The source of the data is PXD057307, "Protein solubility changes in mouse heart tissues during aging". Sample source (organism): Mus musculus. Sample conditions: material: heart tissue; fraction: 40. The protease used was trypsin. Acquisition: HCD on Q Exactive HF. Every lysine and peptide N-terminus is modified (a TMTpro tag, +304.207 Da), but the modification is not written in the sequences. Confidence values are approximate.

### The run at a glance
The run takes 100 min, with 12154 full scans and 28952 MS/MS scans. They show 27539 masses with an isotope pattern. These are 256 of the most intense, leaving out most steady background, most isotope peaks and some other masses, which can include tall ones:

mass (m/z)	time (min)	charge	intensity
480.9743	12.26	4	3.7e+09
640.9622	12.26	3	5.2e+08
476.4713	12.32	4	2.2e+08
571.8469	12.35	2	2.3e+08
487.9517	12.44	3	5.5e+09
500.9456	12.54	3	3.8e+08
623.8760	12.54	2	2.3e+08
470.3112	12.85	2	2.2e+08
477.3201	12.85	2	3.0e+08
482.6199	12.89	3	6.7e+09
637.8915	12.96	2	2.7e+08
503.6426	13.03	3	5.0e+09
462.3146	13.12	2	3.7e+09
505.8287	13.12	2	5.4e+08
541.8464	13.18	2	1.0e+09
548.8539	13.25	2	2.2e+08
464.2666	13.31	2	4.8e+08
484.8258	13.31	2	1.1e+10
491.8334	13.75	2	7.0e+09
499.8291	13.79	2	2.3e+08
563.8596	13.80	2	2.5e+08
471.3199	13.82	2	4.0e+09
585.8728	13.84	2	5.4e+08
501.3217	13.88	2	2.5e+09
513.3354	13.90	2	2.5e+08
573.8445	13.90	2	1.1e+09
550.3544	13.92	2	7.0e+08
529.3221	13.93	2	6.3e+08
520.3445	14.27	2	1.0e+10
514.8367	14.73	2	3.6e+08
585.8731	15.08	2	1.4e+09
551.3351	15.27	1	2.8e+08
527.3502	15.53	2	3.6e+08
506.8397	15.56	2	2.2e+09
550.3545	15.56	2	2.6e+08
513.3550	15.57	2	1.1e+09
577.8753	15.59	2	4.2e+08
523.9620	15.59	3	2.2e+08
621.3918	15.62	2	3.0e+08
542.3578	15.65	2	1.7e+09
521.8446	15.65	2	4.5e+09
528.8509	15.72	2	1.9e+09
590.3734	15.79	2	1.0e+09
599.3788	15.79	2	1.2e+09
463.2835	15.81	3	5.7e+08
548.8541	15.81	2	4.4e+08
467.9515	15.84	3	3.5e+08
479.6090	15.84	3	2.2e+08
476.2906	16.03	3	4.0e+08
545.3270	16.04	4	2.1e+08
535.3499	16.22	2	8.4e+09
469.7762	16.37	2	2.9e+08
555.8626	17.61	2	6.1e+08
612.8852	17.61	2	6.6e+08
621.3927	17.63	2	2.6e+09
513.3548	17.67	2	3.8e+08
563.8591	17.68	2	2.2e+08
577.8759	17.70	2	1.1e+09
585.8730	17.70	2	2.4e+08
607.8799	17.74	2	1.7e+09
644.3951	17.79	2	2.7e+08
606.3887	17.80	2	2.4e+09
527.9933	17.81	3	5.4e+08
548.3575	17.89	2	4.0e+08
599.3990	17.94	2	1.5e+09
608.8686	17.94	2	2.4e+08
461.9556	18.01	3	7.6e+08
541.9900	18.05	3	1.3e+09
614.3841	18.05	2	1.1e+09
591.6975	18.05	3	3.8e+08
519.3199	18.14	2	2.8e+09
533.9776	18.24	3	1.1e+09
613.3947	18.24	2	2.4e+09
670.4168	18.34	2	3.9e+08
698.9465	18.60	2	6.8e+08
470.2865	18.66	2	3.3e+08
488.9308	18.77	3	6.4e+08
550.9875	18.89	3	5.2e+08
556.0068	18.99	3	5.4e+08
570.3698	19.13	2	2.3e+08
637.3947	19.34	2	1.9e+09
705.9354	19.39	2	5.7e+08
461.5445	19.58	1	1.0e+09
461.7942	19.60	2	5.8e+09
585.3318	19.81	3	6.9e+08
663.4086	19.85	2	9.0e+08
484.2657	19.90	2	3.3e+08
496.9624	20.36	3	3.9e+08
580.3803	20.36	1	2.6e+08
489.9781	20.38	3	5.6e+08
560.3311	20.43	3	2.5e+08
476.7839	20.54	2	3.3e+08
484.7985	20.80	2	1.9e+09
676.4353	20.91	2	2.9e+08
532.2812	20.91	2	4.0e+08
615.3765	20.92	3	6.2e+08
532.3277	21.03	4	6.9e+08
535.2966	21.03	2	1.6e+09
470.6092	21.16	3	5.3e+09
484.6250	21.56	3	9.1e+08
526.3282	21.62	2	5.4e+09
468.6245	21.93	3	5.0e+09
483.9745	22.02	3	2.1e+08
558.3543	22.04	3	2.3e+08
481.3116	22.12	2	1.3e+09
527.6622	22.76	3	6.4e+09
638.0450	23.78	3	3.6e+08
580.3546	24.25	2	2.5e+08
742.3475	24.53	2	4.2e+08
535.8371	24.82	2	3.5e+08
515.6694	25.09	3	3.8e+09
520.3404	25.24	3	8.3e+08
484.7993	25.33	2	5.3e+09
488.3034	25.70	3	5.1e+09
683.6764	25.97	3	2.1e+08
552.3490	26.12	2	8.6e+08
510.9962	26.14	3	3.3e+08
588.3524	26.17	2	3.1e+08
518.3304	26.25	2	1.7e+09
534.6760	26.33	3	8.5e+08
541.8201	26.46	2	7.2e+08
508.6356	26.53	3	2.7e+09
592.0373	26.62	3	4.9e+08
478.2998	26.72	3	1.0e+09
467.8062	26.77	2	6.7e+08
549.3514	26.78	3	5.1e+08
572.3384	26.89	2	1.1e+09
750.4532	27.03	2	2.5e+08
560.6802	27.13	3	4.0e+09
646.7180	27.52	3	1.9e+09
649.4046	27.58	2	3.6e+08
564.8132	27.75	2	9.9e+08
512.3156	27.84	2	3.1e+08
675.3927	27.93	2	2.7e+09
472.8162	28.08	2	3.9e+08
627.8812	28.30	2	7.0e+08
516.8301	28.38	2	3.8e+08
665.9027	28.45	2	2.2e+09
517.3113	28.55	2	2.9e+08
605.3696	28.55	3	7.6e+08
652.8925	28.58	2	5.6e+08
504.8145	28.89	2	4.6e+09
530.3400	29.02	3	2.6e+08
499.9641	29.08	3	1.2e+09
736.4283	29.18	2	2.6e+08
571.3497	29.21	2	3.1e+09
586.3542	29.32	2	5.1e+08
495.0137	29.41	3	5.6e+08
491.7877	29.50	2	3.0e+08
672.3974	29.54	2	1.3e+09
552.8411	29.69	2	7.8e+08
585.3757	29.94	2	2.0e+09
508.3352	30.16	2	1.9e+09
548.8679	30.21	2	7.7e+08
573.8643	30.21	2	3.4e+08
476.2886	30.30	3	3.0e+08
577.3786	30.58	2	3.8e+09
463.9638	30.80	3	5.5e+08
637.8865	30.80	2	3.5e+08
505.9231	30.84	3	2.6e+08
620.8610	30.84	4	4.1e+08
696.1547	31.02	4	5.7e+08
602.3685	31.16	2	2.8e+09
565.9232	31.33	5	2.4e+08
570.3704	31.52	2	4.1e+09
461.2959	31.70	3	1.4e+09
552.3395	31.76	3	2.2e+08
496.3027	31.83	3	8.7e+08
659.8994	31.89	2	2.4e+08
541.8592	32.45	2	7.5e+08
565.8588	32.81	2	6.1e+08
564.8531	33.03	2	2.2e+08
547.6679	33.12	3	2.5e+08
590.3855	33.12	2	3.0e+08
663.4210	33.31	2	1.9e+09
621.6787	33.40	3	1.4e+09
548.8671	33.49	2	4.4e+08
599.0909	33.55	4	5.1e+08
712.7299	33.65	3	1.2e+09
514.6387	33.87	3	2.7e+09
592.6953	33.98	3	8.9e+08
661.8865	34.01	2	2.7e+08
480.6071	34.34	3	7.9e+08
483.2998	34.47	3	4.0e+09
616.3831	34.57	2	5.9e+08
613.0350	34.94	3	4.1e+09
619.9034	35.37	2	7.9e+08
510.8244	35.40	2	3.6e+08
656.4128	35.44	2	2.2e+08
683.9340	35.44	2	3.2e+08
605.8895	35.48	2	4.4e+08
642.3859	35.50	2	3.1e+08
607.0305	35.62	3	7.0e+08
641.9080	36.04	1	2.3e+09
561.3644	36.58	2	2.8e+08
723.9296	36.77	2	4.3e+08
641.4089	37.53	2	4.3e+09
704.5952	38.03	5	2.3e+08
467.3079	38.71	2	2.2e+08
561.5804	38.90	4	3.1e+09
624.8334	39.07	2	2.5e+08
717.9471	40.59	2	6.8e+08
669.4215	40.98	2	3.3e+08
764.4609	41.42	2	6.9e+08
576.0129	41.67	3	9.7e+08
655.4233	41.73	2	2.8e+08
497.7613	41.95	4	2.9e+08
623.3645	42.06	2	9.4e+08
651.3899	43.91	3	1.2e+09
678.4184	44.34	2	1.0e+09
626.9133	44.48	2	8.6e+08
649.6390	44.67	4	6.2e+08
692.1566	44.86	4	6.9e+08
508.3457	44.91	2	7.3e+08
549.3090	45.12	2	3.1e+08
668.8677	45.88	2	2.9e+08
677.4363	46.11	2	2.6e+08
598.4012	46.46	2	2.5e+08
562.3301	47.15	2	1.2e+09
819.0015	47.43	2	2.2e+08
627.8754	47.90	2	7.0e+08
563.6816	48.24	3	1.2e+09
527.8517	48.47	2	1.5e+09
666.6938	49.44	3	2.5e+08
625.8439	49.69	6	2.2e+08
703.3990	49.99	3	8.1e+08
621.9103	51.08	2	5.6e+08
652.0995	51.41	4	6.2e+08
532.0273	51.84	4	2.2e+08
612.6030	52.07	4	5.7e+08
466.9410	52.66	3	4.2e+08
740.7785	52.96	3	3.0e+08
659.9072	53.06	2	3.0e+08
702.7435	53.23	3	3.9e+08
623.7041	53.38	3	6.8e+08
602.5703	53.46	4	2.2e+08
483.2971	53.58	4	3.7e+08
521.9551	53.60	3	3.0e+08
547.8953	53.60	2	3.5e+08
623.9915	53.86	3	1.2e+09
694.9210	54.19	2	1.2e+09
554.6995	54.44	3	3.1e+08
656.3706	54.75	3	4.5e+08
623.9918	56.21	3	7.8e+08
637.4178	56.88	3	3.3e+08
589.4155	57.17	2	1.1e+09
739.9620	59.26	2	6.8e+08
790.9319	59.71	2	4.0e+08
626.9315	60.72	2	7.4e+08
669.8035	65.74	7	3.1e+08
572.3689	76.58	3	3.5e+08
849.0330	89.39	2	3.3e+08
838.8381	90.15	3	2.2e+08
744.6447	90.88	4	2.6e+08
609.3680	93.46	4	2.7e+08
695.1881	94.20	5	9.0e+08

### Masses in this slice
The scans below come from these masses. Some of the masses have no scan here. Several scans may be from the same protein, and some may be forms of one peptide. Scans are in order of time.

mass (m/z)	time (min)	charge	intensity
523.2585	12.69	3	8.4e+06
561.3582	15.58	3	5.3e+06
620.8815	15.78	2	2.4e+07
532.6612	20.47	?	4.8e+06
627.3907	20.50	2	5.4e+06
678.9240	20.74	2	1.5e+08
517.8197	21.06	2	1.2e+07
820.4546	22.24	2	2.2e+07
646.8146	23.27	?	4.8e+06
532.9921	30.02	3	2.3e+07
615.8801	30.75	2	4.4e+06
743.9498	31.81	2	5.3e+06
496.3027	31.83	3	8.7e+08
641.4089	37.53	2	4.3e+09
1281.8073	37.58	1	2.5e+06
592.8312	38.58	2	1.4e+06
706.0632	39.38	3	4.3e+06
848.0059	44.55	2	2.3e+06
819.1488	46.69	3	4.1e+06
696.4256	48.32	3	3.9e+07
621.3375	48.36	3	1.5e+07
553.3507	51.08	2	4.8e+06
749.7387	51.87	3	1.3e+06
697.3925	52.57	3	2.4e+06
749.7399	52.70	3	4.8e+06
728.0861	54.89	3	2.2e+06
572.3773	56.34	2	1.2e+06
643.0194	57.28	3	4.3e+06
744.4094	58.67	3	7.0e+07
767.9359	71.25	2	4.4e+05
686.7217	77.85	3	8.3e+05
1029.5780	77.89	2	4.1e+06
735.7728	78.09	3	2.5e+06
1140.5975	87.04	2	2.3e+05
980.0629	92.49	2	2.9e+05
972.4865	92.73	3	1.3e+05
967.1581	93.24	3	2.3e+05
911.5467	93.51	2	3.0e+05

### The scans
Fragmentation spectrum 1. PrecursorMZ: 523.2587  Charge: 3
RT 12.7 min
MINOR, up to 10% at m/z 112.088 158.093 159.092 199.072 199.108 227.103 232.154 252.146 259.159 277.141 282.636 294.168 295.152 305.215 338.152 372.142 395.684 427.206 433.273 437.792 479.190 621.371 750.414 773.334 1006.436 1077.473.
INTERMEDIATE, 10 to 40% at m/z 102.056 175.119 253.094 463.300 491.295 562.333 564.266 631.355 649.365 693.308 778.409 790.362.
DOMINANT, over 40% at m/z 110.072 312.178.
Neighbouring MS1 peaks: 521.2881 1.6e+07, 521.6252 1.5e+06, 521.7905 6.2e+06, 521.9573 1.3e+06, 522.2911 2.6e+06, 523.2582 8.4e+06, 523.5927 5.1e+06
Best match: WASEPEHDHR
Assignment confidence: 99%
Protein: Cytochrome c1, heme protein, mitochondrial (Cyc1, Q9D0M3)
Fragment ions: 102.056 -> imm(E); 110.072 -> imm(H); 112.088 -> imm(R-17); 158.093 -> y1-17; 159.092 -> imm(W); 175.119 -> y1; 199.108 -> int EP-28; 227.103 -> int EP; 253.094 -> int HD; 282.636 -> y4^2; 294.168 -> y2-18; 295.152 -> y2-17; 305.215 -> cleaved tag; 312.178 -> y2; 338.152 -> y5-18^2; 395.684 -> y6^2; 427.206 -> y3; 463.300 -> a1; 479.190 -> int PEHD; 491.295 -> b1; 562.333 -> b2; 564.266 -> y4; 621.371 -> a3; 631.355 -> b3-18; 649.365 -> b3; 693.308 -> y5; 750.414 -> a4; 773.334 -> y6-17; 778.409 -> b4; 790.362 -> y6; 1006.436 -> y8; 1077.473 -> y9

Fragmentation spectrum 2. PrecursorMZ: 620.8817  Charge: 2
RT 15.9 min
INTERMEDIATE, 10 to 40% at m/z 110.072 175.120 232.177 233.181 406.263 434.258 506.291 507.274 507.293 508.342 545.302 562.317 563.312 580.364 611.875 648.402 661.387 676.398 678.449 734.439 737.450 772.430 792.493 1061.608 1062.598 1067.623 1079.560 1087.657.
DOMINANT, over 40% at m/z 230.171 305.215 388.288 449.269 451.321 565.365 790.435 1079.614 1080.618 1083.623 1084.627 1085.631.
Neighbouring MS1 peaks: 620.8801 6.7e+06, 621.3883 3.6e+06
Best match: no reliable match

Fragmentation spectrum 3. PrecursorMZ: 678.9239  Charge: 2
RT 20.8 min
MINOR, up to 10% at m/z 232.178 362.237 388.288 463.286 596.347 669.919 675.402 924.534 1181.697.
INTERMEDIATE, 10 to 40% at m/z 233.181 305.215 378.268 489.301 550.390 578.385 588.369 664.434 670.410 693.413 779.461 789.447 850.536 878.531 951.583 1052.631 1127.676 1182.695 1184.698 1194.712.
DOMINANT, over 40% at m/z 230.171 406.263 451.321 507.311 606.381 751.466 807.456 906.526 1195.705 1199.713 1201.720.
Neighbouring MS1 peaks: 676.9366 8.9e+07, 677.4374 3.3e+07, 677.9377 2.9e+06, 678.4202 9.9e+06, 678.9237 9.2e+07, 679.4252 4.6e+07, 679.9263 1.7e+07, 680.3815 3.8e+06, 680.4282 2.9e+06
Best match: TTVSNVK
Assignment confidence: 99%
Protein: Glutathione peroxidase 3 (Gpx3, P46412)
Fragment ions: 305.215 -> cleaved tag; 378.268 -> a1; 406.263 -> b1; 451.321 -> y1; 489.301 -> b2-18; 507.311 -> b2; 550.390 -> y2; 578.385 -> a3; 588.369 -> b3-18; 606.381 -> b3; 664.434 -> y3; 669.919 -> prec-18^2; 670.410 -> prec-17^2; 675.402 -> b4-18; 693.413 -> b4; 751.466 -> y4; 779.461 -> a5; 789.447 -> b5-18; 807.456 -> b5; 850.536 -> y5; 878.531 -> a6; 906.526 -> b6; 951.583 -> y6

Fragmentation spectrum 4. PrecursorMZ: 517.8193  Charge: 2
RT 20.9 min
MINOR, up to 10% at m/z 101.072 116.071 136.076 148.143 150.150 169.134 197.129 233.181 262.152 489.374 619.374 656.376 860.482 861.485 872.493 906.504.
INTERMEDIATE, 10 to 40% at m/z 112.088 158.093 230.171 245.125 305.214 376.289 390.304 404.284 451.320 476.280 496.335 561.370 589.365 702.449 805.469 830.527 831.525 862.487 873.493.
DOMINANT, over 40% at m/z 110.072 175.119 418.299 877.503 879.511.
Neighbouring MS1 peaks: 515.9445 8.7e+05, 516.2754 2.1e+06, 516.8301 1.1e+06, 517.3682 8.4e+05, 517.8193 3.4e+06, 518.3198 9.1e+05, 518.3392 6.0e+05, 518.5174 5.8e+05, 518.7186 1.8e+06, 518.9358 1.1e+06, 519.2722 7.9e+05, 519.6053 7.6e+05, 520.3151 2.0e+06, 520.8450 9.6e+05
Best match: GNILASR
Assignment confidence: 98%
Protein: E3 ubiquitin-protein ligase UBR4 (Ubr4, A2AN08)
Fragment ions: 112.088 -> imm(R-17); 158.093 -> y1-17; 175.119 -> y1; 245.125 -> y2-17; 262.152 -> y2; 305.214 -> cleaved tag; 476.280 -> b2; 561.370 -> a3; 589.365 -> b3; 656.376 -> y6-17; 702.449 -> b4

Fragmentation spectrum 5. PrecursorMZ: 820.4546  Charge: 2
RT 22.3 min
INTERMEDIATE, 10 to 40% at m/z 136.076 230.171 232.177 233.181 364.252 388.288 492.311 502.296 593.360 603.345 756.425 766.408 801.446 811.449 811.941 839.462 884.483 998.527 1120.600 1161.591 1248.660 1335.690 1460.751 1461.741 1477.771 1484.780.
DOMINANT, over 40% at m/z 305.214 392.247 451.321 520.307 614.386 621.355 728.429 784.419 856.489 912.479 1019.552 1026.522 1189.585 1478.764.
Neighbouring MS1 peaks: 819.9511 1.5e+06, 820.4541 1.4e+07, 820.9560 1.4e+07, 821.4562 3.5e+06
Best match: SQTYQNYK
Assignment confidence: 99%
Protein: Isoform 2 of Spectrin beta chain, non-erythrocytic 1 (Sptbn1, Q62261-2)
Fragment ions: 136.076 -> imm(Y); 305.214 -> cleaved tag; 364.252 -> a1; 392.247 -> b1; 451.321 -> y1; 492.311 -> a2; 502.296 -> b2-18; 520.307 -> b2; 593.360 -> a3; 603.345 -> b3-18; 614.386 -> y2; 621.355 -> b3; 728.429 -> y3; 756.425 -> a4; 766.408 -> b4-18; 784.419 -> b4; 811.449 -> prec-18^2; 811.941 -> prec-17^2; 839.462 -> y4-17; 856.489 -> y4; 884.483 -> a5; 912.479 -> b5; 998.527 -> a6; 1019.552 -> y5; 1026.522 -> b6; 1120.600 -> y6; 1161.591 -> a7; 1189.585 -> b7; 1248.660 -> y7

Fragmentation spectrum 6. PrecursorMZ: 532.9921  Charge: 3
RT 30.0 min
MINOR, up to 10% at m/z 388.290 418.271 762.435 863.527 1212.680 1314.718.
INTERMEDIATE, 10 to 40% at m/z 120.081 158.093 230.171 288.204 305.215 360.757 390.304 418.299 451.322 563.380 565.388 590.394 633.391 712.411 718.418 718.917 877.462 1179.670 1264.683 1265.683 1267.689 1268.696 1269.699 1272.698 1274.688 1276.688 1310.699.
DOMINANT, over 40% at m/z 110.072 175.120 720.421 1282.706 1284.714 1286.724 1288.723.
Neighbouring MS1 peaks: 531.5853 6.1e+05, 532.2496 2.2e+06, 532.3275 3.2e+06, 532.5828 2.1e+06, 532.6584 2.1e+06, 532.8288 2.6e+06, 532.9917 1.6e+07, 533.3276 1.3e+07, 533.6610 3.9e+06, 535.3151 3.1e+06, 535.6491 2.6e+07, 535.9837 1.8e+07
Best match: LNTEDIKR
Assignment confidence: 99%
Protein: ATP-citrate synthase (Acly, Q91V92)
Fragment ions: 158.093 -> y1-17; 175.120 -> y1; 305.215 -> cleaved tag; 360.757 -> y3^2; 390.304 -> a1; 418.271 -> y4^2; 418.299 -> b1; 590.394 -> y2-17; 633.391 -> b3; 762.435 -> b4; 877.462 -> b5; 1179.670 -> y7

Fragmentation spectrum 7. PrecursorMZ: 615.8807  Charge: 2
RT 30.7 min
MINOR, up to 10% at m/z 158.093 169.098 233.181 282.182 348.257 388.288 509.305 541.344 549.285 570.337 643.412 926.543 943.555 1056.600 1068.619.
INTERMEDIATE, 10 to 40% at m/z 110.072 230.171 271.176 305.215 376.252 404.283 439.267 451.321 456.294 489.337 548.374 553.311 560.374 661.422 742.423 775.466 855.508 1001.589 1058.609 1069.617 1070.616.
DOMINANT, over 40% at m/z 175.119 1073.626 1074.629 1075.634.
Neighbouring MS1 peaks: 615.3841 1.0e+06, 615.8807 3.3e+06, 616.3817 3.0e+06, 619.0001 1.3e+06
Best match: ALATNPALR
Assignment confidence: 99%
Protein: E3 ubiquitin-protein ligase UBR4 (Ubr4, A2AN08)
Fragment ions: 158.093 -> y1-17; 175.119 -> y1; 271.176 -> y2-17; 282.182 -> int PAL; 305.215 -> cleaved tag; 348.257 -> a1; 376.252 -> b1; 439.267 -> y4-17; 456.294 -> y4; 489.337 -> b2; 553.311 -> y5-17; 560.374 -> b3; 570.337 -> y5; 643.412 -> b4-18; 661.422 -> b4; 742.423 -> y7; 775.466 -> b5; 855.508 -> y8; 943.555 -> b7

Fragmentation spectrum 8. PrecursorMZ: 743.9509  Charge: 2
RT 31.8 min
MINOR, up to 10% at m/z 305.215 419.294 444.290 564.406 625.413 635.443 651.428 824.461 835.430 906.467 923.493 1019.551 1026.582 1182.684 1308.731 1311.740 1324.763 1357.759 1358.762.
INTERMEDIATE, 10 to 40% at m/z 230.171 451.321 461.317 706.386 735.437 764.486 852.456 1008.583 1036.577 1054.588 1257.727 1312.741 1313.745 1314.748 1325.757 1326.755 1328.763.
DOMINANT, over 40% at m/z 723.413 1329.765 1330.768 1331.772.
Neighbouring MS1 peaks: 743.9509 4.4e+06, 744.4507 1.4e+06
Best match: RFDEAIK
Assignment confidence: 99%
Protein: ATP-dependent 6-phosphofructokinase, muscle type (Pfkm, P47857)
Fragment ions: 305.215 -> cleaved tag; 451.321 -> y1; 461.317 -> b1; 564.406 -> y2; 635.443 -> y3; 706.386 -> b3-17; 723.413 -> b3; 735.437 -> prec-17^2; 764.486 -> y4; 824.461 -> a4; 835.430 -> b4-17; 852.456 -> b4; 906.467 -> b5-17; 923.493 -> b5; 1008.583 -> a6; 1019.551 -> b6-17; 1026.582 -> y6; 1036.577 -> b6

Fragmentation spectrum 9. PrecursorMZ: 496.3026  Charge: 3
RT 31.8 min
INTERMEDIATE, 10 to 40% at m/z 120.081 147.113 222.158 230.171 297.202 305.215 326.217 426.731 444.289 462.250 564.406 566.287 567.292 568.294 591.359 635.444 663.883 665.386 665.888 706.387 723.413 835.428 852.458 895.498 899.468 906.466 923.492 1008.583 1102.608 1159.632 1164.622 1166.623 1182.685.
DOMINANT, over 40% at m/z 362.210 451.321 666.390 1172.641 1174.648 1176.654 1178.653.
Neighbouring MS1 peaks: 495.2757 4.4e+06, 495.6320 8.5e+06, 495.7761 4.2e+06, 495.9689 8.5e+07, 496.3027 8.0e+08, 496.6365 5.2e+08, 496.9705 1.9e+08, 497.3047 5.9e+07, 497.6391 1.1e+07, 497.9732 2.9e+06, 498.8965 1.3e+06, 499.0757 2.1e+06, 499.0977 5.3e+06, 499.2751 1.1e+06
The same neutral mass as scan 8, in a different charge state and at about the same time. Shared peaks include that scan's b3, b4, b5, y1, y2 and y3.
Best match: RFDEAIK
Assignment confidence: 98%
Protein: ATP-dependent 6-phosphofructokinase, muscle type (Pfkm, P47857)
Fragment ions: 120.081 -> imm(F); 305.215 -> cleaved tag; 362.210 -> b3^2; 426.731 -> b4^2; 451.321 -> y1; 462.250 -> b5^2; 564.406 -> y2; 591.359 -> b2-17; 635.444 -> y3; 706.387 -> b3-17; 723.413 -> b3; 835.428 -> b4-17; 852.458 -> b4; 895.498 -> a5; 906.466 -> b5-17; 923.492 -> b5

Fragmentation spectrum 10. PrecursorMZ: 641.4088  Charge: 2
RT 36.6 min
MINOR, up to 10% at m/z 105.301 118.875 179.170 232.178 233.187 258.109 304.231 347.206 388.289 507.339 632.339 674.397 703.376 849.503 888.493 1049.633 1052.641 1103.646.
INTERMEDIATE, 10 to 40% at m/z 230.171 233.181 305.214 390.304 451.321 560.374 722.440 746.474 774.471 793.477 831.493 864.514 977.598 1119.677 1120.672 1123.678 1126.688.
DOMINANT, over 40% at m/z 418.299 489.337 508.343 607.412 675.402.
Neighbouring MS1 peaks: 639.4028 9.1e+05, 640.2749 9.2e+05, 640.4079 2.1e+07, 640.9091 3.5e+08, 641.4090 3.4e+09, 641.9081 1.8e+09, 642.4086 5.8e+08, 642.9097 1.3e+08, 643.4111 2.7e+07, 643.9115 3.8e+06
Best match: LAADVGK
Assignment confidence: 99%
Protein: ADP/ATP translocase 1 (Slc25a4, P48962) (or a close relative)
Fragment ions: 258.109 -> int AAD; 305.214 -> cleaved tag; 390.304 -> a1; 418.299 -> b1; 451.321 -> y1; 489.337 -> b2; 508.343 -> y2; 560.374 -> b3; 607.412 -> y3; 675.402 -> b4; 722.440 -> y4; 746.474 -> a5; 774.471 -> b5; 793.477 -> y5; 831.493 -> b6; 864.514 -> y6

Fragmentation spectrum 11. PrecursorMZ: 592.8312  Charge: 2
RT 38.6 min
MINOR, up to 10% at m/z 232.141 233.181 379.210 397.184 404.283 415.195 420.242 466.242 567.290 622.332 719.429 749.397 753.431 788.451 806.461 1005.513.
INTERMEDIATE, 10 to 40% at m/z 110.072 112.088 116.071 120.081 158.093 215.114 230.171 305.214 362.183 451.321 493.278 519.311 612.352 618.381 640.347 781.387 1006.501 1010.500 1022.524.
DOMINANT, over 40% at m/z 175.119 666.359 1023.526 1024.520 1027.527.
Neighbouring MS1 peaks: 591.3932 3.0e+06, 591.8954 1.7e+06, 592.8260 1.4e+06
Best match: VDVTSFGR
Assignment confidence: 90%
Protein: Protein NDNF (Ndnf, Q8C119)
Fragment ions: 112.088 -> imm(R-17); 120.081 -> imm(F); 158.093 -> y1-17; 175.119 -> y1; 215.114 -> y2-17; 232.141 -> y2; 305.214 -> cleaved tag; 362.183 -> y3-17; 379.210 -> y3; 404.283 -> b1; 466.242 -> y4; 519.311 -> b2; 567.290 -> y5; 618.381 -> b3; 666.359 -> y6; 719.429 -> b4; 781.387 -> y7; 788.451 -> b5-18; 806.461 -> b5

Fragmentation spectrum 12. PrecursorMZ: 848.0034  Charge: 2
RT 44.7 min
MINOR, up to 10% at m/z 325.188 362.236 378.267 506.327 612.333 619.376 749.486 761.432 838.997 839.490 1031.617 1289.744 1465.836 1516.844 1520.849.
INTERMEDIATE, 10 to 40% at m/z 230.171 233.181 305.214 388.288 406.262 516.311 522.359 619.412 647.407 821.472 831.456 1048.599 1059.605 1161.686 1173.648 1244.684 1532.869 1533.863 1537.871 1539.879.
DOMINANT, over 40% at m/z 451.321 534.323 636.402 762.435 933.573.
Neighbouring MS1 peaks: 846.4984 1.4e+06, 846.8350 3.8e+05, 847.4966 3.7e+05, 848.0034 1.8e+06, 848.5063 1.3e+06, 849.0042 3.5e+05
Best match: TQIDSPLNAK
Assignment confidence: 99%
Protein: Vascular cell adhesion protein 1 (Vcam1, P29533)
Fragment ions: 305.214 -> cleaved tag; 325.188 -> int PLN; 378.267 -> a1; 406.262 -> b1; 451.321 -> y1; 506.327 -> a2; 516.311 -> b2-18; 522.359 -> y2; 534.323 -> b2; 619.376 -> y3-17; 619.412 -> a3; 636.402 -> y3; 647.407 -> b3; 749.486 -> y4; 762.435 -> b4; 831.456 -> b5-18; 838.997 -> prec-18^2; 839.490 -> prec-17^2; 933.573 -> y6; 1048.599 -> y7; 1059.605 -> b7; 1161.686 -> y8; 1173.648 -> b8; 1244.684 -> b9; 1289.744 -> y9

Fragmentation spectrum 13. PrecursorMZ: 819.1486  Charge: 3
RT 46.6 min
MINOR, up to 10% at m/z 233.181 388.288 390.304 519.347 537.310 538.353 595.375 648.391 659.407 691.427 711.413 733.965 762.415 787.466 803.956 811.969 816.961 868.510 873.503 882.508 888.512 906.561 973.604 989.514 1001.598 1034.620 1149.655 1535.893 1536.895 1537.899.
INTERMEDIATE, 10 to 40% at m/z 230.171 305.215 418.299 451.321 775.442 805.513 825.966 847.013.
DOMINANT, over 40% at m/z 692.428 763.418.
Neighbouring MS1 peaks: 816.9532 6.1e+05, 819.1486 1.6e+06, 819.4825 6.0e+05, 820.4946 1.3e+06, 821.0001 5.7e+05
Best match: LTEDPEKQTLPGSK
Assignment confidence: 99%
Protein: Nicotinate phosphoribosyltransferase (Naprt, Q8CC86)
Fragment ions: 305.215 -> cleaved tag; 390.304 -> a1; 418.299 -> b1; 451.321 -> y1; 519.347 -> b2; 538.353 -> y2; 595.375 -> y3; 648.391 -> b3; 659.407 -> int PEK; 692.428 -> y4; 711.413 -> b7^2; 733.965 -> y8^2; 763.418 -> b4; 775.442 -> b8^2; 787.466 -> int PEKQ; 805.513 -> y5; 816.961 -> b9-18^2; 825.966 -> b9^2; 847.013 -> y10^2; 873.503 -> b10-18^2; 882.508 -> b10^2; 888.512 -> int PEKQT; 906.561 -> y6; 989.514 -> b6; 1001.598 -> int PEKQTL; 1034.620 -> y7

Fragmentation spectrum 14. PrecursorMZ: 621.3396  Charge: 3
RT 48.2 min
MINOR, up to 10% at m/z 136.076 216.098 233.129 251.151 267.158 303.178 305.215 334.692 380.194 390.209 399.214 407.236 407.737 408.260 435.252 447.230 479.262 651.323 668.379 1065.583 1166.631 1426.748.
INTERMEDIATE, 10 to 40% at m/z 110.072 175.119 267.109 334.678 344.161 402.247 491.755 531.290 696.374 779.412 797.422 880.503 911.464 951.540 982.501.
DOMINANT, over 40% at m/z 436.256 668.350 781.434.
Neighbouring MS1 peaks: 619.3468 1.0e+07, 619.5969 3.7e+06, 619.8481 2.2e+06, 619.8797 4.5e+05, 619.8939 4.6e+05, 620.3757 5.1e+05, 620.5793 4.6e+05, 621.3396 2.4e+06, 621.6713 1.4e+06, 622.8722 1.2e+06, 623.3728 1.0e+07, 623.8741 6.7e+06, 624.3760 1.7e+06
Best match: MPYTNAVIHEVQR
Assignment confidence: 99%
Protein: Cytochrome P450 2D11 (Cyp2d11, P24457) (or a close relative)
Fragment ions: 110.072 -> imm(H); 136.076 -> imm(Y); 175.119 -> y1; 216.098 -> int TN; 251.151 -> int IH; 267.109 -> int HE; 303.178 -> y2; 305.215 -> cleaved tag; 334.678 -> y5^2; 380.194 -> int IHE; 402.247 -> y3; 408.260 -> a1; 436.256 -> b1; 479.262 -> int VIHE; 531.290 -> y4; 651.323 -> y5-17; 668.350 -> y5; 668.379 -> a3; 696.374 -> b3; 779.412 -> b4-18; 781.434 -> y6; 797.422 -> b4; 880.503 -> y7; 911.464 -> b5; 951.540 -> y8; 982.501 -> b6; 1065.583 -> y9; 1166.631 -> y10; 1426.748 -> y12

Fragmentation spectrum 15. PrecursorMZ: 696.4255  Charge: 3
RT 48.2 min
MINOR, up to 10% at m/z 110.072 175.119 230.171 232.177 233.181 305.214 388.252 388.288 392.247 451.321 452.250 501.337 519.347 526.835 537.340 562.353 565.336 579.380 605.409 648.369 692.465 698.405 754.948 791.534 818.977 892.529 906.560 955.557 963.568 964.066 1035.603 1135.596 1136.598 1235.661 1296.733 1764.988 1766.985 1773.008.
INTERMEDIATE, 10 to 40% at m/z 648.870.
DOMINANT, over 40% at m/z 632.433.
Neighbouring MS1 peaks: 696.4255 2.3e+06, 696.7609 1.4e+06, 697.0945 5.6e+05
Best match: SLKDEDVLQK
Assignment confidence: 99%
Protein: Very-long-chain enoyl-CoA reductase (Tecr, Q9CY27)
Fragment ions: 305.214 -> cleaved tag; 392.247 -> b1; 451.321 -> y1; 526.835 -> b4^2; 562.353 -> y2-17; 579.380 -> y2; 648.870 -> b6^2; 692.465 -> y3; 698.405 -> b7^2; 754.948 -> b8^2; 791.534 -> y4; 818.977 -> b9^2; 906.560 -> y5; 1035.603 -> y6; 1296.733 -> b6

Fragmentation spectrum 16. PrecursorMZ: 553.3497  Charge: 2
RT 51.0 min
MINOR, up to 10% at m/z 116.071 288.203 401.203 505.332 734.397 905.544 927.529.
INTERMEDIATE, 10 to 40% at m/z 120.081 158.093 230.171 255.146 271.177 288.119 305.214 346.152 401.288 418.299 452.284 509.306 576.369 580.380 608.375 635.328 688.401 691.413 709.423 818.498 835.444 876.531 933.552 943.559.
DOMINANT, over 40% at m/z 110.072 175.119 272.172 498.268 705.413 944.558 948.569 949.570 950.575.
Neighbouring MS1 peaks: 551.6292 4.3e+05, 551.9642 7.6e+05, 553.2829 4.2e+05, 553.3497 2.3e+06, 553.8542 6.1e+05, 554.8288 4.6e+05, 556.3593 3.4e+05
Best match: LSAEILR
Assignment confidence: 95%
Protein: Calcium-binding and coiled-coil domain-containing protein 1 (Calcoco1, Q8CGU1)
Fragment ions: 158.093 -> y1-17; 175.119 -> y1; 271.177 -> y2-17; 288.119 -> int SAE; 288.203 -> y2; 305.214 -> cleaved tag; 401.203 -> int SAEI; 401.288 -> y3; 418.299 -> b1; 505.332 -> b2; 576.369 -> b3; 688.401 -> y6; 705.413 -> b4; 818.498 -> b5
Probably co-isolated: FGVTITVHPEPR/3 at m/z 552.99, with 272.172 -> y2; 498.268 -> y4; 509.306 -> b2; 608.375 -> b3; 635.328 -> y5; 709.423 -> b4; 734.397 -> y6; 835.444 -> y7

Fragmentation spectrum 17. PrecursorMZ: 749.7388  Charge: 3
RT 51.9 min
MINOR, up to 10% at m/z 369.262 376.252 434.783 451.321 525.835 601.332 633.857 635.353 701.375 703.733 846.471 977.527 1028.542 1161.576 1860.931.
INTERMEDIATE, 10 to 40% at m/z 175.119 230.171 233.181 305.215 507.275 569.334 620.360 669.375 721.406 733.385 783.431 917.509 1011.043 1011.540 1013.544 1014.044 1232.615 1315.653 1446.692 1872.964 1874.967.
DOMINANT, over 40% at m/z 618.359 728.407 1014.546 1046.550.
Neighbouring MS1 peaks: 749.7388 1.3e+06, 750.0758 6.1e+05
Best match: KMM(ox)ADEALDSGLVSR
Assignment confidence: 90%
Competing matches: KM(ox)MADEALDSGLVSR (5%)
The site of the modification is ambiguous.
Protein: Delta(3,5)-Delta(2,4)-dienoyl-CoA isomerase, mitochondrial (Ech1, O35459)
Fragment ions (best match): 175.119 -> y1; 305.215 -> cleaved tag; 369.262 -> b1^2; 434.783 -> b2^2; 601.332 -> b5^2; 618.359 -> y6; 701.375 -> b7^2; 728.407 -> prec-64^3; 733.385 -> y7; 846.471 -> y8; 917.509 -> y9; 1028.542 -> y10-18; 1046.550 -> y10; 1161.576 -> y11; 1232.615 -> y12; 1315.653 -> y13-64; 1446.692 -> y14-64

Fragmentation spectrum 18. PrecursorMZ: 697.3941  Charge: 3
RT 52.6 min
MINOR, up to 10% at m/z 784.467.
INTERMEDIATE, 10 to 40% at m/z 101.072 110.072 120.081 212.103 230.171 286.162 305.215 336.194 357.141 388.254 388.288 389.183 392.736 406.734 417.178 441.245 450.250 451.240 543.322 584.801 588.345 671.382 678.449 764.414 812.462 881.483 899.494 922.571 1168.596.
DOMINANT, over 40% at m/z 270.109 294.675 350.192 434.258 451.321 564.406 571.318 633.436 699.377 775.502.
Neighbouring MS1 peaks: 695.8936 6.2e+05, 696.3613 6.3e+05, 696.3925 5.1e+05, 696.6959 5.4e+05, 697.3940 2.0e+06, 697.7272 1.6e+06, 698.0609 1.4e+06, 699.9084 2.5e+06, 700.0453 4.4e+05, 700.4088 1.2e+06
Best match: EHQISPGDFPNLK
Assignment confidence: 99%
Protein: EH domain-containing protein 3 (Ehd3, Q9QXY6)
Fragment ions: 101.072 -> imm(Q); 110.072 -> imm(H); 120.081 -> imm(F); 212.103 -> int PN; 270.109 -> int PGD; 286.162 -> b2^2; 305.215 -> cleaved tag; 350.192 -> b3^2; 357.141 -> int SPGD; 388.254 -> y4^2; 406.734 -> b4^2; 417.178 -> int PGDF; 434.258 -> b1; 441.245 -> b5-18^2; 450.250 -> b5^2; 451.321 -> y1; 543.322 -> a2; 564.406 -> y2; 571.318 -> b2; 584.801 -> b8^2; 671.382 -> a3; 678.449 -> y3; 699.377 -> b3; 775.502 -> y4; 784.467 -> a4; 812.462 -> b4; 881.483 -> b5-18; 899.494 -> b5; 922.571 -> y5; 1168.596 -> b8

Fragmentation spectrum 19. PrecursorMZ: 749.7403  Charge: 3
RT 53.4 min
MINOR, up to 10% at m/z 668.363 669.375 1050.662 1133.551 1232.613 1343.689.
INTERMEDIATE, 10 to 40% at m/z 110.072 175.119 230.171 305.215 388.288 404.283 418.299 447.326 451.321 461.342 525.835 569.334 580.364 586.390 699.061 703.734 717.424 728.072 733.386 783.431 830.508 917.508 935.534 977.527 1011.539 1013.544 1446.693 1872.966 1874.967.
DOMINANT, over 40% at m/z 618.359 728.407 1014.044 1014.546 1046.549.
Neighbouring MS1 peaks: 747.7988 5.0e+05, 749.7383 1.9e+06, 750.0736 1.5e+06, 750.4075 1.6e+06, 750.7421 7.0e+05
Same precursor as scan 17. Recurring here: that scan's y1, y6, y7, y9, y10 and y12.
Best match: KMM(ox)ADEALDSGLVSR
Assignment confidence: 55%
Competing matches: KM(ox)MADEALDSGLVSR (35%)
The site of the modification is ambiguous.
Protein: Delta(3,5)-Delta(2,4)-dienoyl-CoA isomerase, mitochondrial (Ech1, O35459)
Fragment ions (best match): 175.119 -> y1; 305.215 -> cleaved tag; 618.359 -> y6; 728.407 -> prec-64^3; 733.386 -> y7; 917.508 -> y9; 1046.549 -> y10; 1232.613 -> y12; 1446.693 -> y14-64

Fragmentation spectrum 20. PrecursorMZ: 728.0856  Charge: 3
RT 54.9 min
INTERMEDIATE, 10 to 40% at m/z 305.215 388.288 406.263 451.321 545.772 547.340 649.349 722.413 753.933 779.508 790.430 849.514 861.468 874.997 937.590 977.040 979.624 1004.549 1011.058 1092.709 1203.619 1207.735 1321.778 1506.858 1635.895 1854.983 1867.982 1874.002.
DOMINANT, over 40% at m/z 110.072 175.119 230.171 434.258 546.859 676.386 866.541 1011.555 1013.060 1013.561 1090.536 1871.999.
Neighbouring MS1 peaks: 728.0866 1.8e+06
Best match: ELENANDLLSATKR
Assignment confidence: 99%
Protein: Nucleoprotein TPR (Tpr, F6ZDS4)
Fragment ions: 175.119 -> y1; 305.215 -> cleaved tag; 406.263 -> a1; 434.258 -> b1; 546.859 -> y7^2; 547.340 -> b2; 676.386 -> b3; 722.413 -> prec-17^3; 753.933 -> y11^2; 779.508 -> y4; 790.430 -> b4; 849.514 -> y5-17; 861.468 -> b5; 866.541 -> y5; 874.997 -> y13^2; 979.624 -> y6; 1090.536 -> b7; 1092.709 -> y7; 1203.619 -> b8; 1207.735 -> y8; 1321.778 -> y9; 1506.858 -> y11; 1635.895 -> y12

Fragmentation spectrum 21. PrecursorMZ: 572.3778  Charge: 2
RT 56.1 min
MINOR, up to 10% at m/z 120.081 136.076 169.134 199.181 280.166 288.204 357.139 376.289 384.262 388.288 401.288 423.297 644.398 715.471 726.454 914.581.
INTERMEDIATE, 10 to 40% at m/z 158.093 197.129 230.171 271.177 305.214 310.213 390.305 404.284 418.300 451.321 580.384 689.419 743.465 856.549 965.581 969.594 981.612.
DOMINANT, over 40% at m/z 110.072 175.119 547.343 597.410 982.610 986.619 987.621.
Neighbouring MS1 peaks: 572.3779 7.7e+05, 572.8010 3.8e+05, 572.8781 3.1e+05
Best match: IEPVLIR
Assignment confidence: 50%
Competing matches: LEPVLLR (50%)
The I/L forms fit the peaks equally well.
Protein: Chordin (Chrd, Q9Z0E2) (or a close relative)
Fragment ions (best match): 158.093 -> y1-17; 169.134 -> int PV-28; 175.119 -> y1; 197.129 -> int PV; 271.177 -> y2-17; 288.204 -> y2; 305.214 -> cleaved tag; 310.213 -> int PVL; 384.262 -> y3-17; 390.305 -> a1; 401.288 -> y3; 418.300 -> b1; 423.297 -> int PVLI; 547.343 -> b2; 580.384 -> y5-17; 597.410 -> y5; 644.398 -> b3; 715.471 -> a4; 726.454 -> y6; 743.465 -> b4; 856.549 -> b5

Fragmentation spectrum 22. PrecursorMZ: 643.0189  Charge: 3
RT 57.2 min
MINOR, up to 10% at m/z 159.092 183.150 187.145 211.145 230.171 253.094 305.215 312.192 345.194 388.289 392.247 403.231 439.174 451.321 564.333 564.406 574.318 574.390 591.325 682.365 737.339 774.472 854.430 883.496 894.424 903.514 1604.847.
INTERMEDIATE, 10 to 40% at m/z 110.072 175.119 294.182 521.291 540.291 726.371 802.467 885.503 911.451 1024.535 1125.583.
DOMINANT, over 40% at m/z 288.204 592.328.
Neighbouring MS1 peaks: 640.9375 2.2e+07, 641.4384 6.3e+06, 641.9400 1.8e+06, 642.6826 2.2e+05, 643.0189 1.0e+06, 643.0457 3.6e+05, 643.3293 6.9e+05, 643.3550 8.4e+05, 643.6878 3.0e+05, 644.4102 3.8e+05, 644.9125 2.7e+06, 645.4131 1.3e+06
Best match: SEAPLTLGQWHDLR
Assignment confidence: 99%
Protein: Pikachurin (Egflam, Q4VBE4)
Fragment ions: 110.072 -> imm(H); 159.092 -> imm(W); 175.119 -> y1; 183.150 -> int PL-28; 211.145 -> int PL; 253.094 -> int HD; 288.204 -> y2; 294.182 -> int PLT-18; 305.215 -> cleaved tag; 312.192 -> int PLT; 392.247 -> b1; 403.231 -> y3; 439.174 -> int WHD; 521.291 -> b2; 540.291 -> y4; 564.333 -> a3; 574.318 -> b3-18; 592.328 -> b3; 726.371 -> y5; 774.472 -> a5; 802.467 -> b5; 854.430 -> y6; 885.503 -> b6-18; 894.424 -> y7-17; 903.514 -> b6; 911.451 -> y7; 1024.535 -> y8; 1125.583 -> y9

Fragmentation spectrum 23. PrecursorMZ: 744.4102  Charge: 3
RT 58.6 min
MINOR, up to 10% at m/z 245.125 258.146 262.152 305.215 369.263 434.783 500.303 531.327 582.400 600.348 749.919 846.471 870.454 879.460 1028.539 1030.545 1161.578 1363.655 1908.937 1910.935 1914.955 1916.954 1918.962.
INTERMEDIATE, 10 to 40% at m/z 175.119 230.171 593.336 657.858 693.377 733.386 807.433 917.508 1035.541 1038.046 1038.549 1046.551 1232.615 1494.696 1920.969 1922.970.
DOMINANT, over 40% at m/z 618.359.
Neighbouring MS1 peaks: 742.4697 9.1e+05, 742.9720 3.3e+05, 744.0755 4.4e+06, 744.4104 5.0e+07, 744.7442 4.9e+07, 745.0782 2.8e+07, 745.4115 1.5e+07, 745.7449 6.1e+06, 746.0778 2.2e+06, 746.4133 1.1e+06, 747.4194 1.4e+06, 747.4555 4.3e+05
Against scan 17, the neutral mass is about 15.99 Da lighter. Shared peaks include scan 17's y1, y6, y7, y8, y9, y10, y11 and y12. Shifted by that mass, divided by the ion's charge: scan 17's b5^2 to 593.336, b7^2 to 693.377.
Best match: KMMADEALDSGLVSR
Assignment confidence: 99%
Protein: Delta(3,5)-Delta(2,4)-dienoyl-CoA isomerase, mitochondrial (Ech1, O35459)
Fragment ions: 175.119 -> y1; 245.125 -> y2-17; 258.146 -> int SGL; 262.152 -> y2; 305.215 -> cleaved tag; 369.263 -> b1^2; 434.783 -> b2^2; 500.303 -> b3^2; 531.327 -> y5; 593.336 -> b5^2; 600.348 -> y6-18; 618.359 -> y6; 657.858 -> b6^2; 693.377 -> b7^2; 733.386 -> y7; 749.919 -> b8^2; 807.433 -> b9^2; 846.471 -> y8; 870.454 -> b11-18^2; 879.460 -> b11^2; 917.508 -> y9; 1028.539 -> y10-18; 1046.551 -> y10; 1161.578 -> y11; 1232.615 -> y12; 1363.655 -> y13; 1494.696 -> y14

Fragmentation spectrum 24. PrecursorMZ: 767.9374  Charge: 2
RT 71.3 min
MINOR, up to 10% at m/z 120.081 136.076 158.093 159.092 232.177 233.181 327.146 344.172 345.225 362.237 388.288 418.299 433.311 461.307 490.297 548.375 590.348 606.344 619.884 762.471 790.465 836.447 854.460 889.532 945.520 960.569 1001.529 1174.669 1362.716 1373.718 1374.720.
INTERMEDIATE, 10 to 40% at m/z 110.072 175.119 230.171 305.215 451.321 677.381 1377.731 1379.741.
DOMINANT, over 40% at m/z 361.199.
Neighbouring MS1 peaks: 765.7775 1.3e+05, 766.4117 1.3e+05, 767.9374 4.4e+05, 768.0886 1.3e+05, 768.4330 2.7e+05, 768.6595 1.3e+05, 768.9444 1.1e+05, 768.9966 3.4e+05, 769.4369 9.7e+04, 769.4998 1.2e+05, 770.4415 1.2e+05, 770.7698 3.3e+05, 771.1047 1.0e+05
Best match: GVESIVAVDWR
Assignment confidence: 99%
Protein: Eukaryotic translation initiation factor 2D (Eif2d, Q61211)
Fragment ions: 158.093 -> y1-17; 159.092 -> imm(W); 175.119 -> y1; 305.215 -> cleaved tag; 344.172 -> y2-17; 361.199 -> y2; 362.237 -> b1; 433.311 -> a2; 461.307 -> b2; 590.348 -> b3; 677.381 -> b4; 762.471 -> a5; 790.465 -> b5; 889.532 -> b6; 945.520 -> y8; 960.569 -> b7; 1174.669 -> b9

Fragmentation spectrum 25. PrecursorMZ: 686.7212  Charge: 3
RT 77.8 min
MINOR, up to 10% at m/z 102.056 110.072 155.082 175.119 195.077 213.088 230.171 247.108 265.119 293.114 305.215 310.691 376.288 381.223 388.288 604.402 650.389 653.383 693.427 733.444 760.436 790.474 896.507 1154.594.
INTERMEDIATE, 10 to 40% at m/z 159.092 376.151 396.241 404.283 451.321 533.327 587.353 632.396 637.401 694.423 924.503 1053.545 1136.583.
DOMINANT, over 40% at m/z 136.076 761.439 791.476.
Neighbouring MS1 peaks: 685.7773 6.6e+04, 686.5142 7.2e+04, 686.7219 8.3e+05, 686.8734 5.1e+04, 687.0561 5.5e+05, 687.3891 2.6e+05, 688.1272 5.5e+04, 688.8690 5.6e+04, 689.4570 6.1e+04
Best match: VEVEYETLPGWK
Assignment confidence: 99%
Protein: Adenylosuccinate synthetase isozyme 1 (Adss1, P28650)
Fragment ions: 102.056 -> imm(E); 136.076 -> imm(Y); 155.082 -> int PG; 159.092 -> imm(W); 265.119 -> int EY-28; 293.114 -> int EY; 305.215 -> cleaved tag; 310.691 -> y2-17^2; 376.288 -> a1; 396.241 -> y4^2; 404.283 -> b1; 451.321 -> y1; 533.327 -> b2; 604.402 -> a3; 632.396 -> b3; 637.401 -> y2; 694.423 -> y3; 733.444 -> a4; 761.439 -> b4; 791.476 -> y4; 896.507 -> a5; 924.503 -> b5; 1053.545 -> b6; 1136.583 -> b7-18; 1154.594 -> b7

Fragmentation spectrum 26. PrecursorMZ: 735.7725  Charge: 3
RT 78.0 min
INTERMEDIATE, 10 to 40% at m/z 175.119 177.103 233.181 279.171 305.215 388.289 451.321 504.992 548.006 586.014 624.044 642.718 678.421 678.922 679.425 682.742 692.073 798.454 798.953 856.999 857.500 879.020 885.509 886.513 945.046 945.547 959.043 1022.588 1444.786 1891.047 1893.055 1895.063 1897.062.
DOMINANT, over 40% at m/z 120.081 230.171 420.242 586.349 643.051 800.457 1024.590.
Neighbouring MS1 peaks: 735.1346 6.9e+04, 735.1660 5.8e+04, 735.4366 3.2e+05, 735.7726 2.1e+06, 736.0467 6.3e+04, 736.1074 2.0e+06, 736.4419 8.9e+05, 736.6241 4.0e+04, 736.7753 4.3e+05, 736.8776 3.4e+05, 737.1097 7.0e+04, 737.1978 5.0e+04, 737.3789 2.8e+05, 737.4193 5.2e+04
Best match: DKLKDEDLGFL
Assignment confidence: 90%
Protein: Complement factor B (Cfb, P04186)
Fragment ions: 120.081 -> imm(F); 279.171 -> y2; 305.215 -> cleaved tag; 420.242 -> b1; 879.020 -> b7^2

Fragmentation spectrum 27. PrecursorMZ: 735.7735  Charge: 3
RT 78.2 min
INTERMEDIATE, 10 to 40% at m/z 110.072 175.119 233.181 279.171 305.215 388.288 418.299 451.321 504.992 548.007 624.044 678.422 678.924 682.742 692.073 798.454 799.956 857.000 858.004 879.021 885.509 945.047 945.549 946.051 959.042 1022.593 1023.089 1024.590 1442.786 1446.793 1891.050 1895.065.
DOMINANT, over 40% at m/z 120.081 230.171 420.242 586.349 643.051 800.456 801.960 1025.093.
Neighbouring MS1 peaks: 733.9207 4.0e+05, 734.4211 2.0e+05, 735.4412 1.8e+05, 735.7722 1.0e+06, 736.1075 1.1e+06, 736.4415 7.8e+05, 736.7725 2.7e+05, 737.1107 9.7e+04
Same precursor as scan 26 and at about the same time. Recurring here: scan 26's b1, b7^2 and y2.
Best match: DKLKDEDLGFL
Assignment confidence: 90%
Protein: Complement factor B (Cfb, P04186)
Fragment ions: 120.081 -> imm(F); 279.171 -> y2; 305.215 -> cleaved tag; 420.242 -> b1; 879.021 -> b7^2

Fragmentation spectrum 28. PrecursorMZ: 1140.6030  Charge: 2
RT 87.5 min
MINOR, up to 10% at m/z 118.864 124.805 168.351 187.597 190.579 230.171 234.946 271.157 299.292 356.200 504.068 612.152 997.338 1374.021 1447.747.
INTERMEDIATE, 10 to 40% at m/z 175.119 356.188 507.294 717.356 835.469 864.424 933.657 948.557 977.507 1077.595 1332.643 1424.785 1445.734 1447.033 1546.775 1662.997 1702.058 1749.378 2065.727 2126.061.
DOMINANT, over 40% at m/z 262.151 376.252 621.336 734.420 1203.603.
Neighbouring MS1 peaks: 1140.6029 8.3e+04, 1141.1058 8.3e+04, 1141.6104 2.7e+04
Best match: AMNLTLEPEIFPAATDSR
Assignment confidence: 99%
Protein: Aminoacylase-1 (Acy1, Q99JW2)
Fragment ions: 175.119 -> y1; 262.151 -> y2; 376.252 -> b1; 507.294 -> b2; 621.336 -> b3; 717.356 -> y7; 734.420 -> b4; 835.469 -> b5; 864.424 -> y8; 948.557 -> b6; 977.507 -> y9; 1077.595 -> b7; 1203.603 -> y11; 1332.643 -> y12; 1445.734 -> y13; 1546.775 -> y14

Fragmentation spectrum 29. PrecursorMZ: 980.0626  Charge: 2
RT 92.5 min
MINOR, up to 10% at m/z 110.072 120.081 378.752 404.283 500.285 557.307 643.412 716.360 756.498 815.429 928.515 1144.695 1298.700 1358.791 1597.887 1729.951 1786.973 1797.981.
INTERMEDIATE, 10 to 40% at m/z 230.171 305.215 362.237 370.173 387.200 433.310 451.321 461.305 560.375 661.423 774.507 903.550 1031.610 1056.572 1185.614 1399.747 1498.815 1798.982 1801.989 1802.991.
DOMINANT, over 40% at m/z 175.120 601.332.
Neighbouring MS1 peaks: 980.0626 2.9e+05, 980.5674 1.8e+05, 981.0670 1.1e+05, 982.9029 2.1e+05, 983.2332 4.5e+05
Best match: GVVTIEQIVDTLPDR
Assignment confidence: 99%
Protein: Polyunsaturated fatty acid 5-lipoxygenase (Alox5, P48999)
Fragment ions: 175.120 -> y1; 305.215 -> cleaved tag; 362.237 -> b1; 370.173 -> y3-17; 387.200 -> y3; 433.310 -> a2; 461.305 -> b2; 500.285 -> y4; 560.375 -> b3; 601.332 -> y5; 643.412 -> b4-18; 661.423 -> b4; 716.360 -> y6; 756.498 -> b5-18; 774.507 -> b5; 815.429 -> y7; 903.550 -> b6; 928.515 -> y8; 1031.610 -> b7; 1056.572 -> y9; 1144.695 -> b8; 1185.614 -> y10; 1298.700 -> y11; 1358.791 -> b10; 1399.747 -> y12; 1498.815 -> y13; 1597.887 -> y14

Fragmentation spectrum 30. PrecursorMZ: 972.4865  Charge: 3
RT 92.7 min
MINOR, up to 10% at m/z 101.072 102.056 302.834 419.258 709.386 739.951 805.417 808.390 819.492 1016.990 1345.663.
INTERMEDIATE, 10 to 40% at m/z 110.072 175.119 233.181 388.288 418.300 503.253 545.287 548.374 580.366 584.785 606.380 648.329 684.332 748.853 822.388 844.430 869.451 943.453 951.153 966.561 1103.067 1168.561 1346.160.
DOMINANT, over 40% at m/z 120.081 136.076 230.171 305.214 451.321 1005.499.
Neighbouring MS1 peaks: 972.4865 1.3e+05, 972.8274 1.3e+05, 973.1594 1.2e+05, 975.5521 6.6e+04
Best match: NNDGRIDYDEFLEFM(ox)KGVE
Assignment confidence: 90%
Protein: Troponin C, slow skeletal and cardiac muscles (Tnnc1, P19123)
Fragment ions: 102.056 -> imm(E); 120.081 -> imm(F); 136.076 -> imm(Y); 305.214 -> cleaved tag; 419.258 -> b1; 545.287 -> b7^2; 648.329 -> b3; 684.332 -> b9^2; 748.853 -> b10^2; 819.492 -> y5-64; 822.388 -> b11^2; 844.430 -> b5-17; 943.453 -> b13^2; 951.153 -> prec-64^3; 966.561 -> y6-64; 1016.990 -> b14^2

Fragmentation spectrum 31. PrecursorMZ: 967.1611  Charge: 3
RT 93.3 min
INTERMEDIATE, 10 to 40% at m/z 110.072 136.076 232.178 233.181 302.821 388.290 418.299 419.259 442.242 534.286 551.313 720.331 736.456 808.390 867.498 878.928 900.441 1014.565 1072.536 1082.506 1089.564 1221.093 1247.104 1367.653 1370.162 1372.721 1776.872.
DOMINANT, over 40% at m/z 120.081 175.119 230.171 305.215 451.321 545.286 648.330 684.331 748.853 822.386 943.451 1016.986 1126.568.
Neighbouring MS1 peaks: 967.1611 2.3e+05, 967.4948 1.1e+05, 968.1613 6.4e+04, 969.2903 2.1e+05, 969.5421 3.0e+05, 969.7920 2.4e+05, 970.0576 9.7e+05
Against scan 30, the neutral mass is about 15.98 Da lighter. Shared peaks include that scan's b1, b3, b7^2, b9^2, b10^2, b11^2, b13^2 and b14^2.
Best match: NNDGRIDYDEFLEFMKGVE
Assignment confidence: 99%
Protein: Troponin C, slow skeletal and cardiac muscles (Tnnc1, P19123)
Fragment ions: 120.081 -> imm(F); 136.076 -> imm(Y); 305.215 -> cleaved tag; 419.259 -> b1; 442.242 -> int DGRI; 545.286 -> b7^2; 648.330 -> b3; 684.331 -> b9^2; 736.456 -> y4; 748.853 -> b10^2; 822.386 -> b11^2; 867.498 -> y5; 878.928 -> b12^2; 943.451 -> b13^2; 1014.565 -> y6; 1016.986 -> b14^2; 1072.536 -> b7-17; 1082.506 -> b15^2; 1089.564 -> b7; 1126.568 -> y16^2; 1367.653 -> b9

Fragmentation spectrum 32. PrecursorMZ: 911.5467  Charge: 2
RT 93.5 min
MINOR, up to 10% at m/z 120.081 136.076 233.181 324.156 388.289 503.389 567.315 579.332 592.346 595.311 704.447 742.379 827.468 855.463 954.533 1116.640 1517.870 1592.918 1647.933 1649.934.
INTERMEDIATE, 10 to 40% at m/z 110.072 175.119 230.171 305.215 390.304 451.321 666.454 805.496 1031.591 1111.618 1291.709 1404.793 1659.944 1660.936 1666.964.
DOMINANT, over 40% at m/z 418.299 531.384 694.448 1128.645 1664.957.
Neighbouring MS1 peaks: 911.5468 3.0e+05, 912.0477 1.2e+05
Best match: LLYPPETGLFLVR
Assignment confidence: 99%
Protein: Tyrosine-protein kinase CSK (Csk, P41241)
Fragment ions: 120.081 -> imm(F); 136.076 -> imm(Y); 175.119 -> y1; 305.215 -> cleaved tag; 324.156 -> int PPE; 390.304 -> a1; 418.299 -> b1; 503.389 -> a2; 531.384 -> b2; 595.311 -> int PPETGL; 666.454 -> a3; 694.448 -> b3; 704.447 -> y6; 805.496 -> y7; 1031.591 -> y9; 1111.618 -> y10-17; 1128.645 -> y10; 1291.709 -> y11; 1404.793 -> y12

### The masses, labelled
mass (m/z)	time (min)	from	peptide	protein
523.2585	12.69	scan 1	WASEPEHDHR	Cyc1
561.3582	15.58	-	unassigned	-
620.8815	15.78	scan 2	unassigned	-
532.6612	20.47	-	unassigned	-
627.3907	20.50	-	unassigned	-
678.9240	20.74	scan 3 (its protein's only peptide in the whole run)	TTVSNVK	Gpx3 (rests on one peptide)
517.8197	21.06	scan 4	GNILASR	Ubr4
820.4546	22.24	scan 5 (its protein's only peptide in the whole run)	SQTYQNYK	Sptbn1 (rests on one peptide)
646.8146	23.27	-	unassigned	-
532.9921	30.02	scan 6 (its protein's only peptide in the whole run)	LNTEDIKR	Acly (rests on one peptide)
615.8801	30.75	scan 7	ALATNPALR	Ubr4
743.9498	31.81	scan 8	RFDEAIK	Pfkm
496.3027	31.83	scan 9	RFDEAIK	Pfkm
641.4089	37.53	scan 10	LAADVGK	Slc25a4 (or a close relative)
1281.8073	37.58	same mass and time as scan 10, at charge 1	LAADVGK	Slc25a4 (or a close relative)
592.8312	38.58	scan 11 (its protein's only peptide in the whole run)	VDVTSFGR	Ndnf (rests on one peptide)
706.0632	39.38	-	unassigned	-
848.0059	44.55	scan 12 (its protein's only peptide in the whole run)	TQIDSPLNAK	Vcam1 (rests on one peptide)
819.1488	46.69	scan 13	LTEDPEKQTLPGSK	Naprt
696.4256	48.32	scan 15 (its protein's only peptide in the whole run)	SLKDEDVLQK	Tecr (rests on one peptide)
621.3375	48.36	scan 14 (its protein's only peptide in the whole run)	MPYTNAVIHEVQR	Cyp2d11 (or a close relative) (rests on one peptide)
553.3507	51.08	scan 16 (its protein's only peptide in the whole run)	LSAEILR	Calcoco1 (rests on one peptide)
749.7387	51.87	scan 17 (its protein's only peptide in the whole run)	KMM(ox)ADEALDSGLVSR (site uncertain)	Ech1 (rests on one peptide)
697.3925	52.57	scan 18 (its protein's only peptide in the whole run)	EHQISPGDFPNLK	Ehd3 (rests on one peptide)
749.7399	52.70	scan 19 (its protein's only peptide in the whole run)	KMM(ox)ADEALDSGLVSR (site uncertain)	Ech1 (rests on one peptide)
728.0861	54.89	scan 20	ELENANDLLSATKR	Tpr
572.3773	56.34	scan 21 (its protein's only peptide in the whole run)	IEPVLIR (I or L uncertain)	Chrd (or a close relative) (rests on one peptide)
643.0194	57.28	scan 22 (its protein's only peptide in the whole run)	SEAPLTLGQWHDLR	Egflam (rests on one peptide)
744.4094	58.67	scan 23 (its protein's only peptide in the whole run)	KMMADEALDSGLVSR	Ech1 (rests on one peptide)
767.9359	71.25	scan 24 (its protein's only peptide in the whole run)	GVESIVAVDWR	Eif2d (rests on one peptide)
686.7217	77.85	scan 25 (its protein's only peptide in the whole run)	VEVEYETLPGWK	Adss1 (rests on one peptide)
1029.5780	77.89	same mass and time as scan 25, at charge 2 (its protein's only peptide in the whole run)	VEVEYETLPGWK	Adss1 (rests on one peptide)
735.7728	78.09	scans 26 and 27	DKLKDEDLGFL	Cfb
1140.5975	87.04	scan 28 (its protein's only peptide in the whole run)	AMNLTLEPEIFPAATDSR	Acy1 (rests on one peptide)
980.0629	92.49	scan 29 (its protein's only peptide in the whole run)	GVVTIEQIVDTLPDR	Alox5 (rests on one peptide)
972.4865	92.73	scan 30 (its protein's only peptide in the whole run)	NNDGRIDYDEFLEFM(ox)KGVE	Tnnc1 (rests on one peptide)
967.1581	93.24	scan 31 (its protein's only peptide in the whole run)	NNDGRIDYDEFLEFMKGVE	Tnnc1 (rests on one peptide)
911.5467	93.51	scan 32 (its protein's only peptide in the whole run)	LLYPPETGLFLVR	Csk (rests on one peptide)

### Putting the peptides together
- Scans 4 and 7: 2 peptides of E3 ubiquitin-protein ligase UBR4 (Ubr4, A2AN08). These scans cover residues 635-641 and 3886-3894 of its 5180 residues.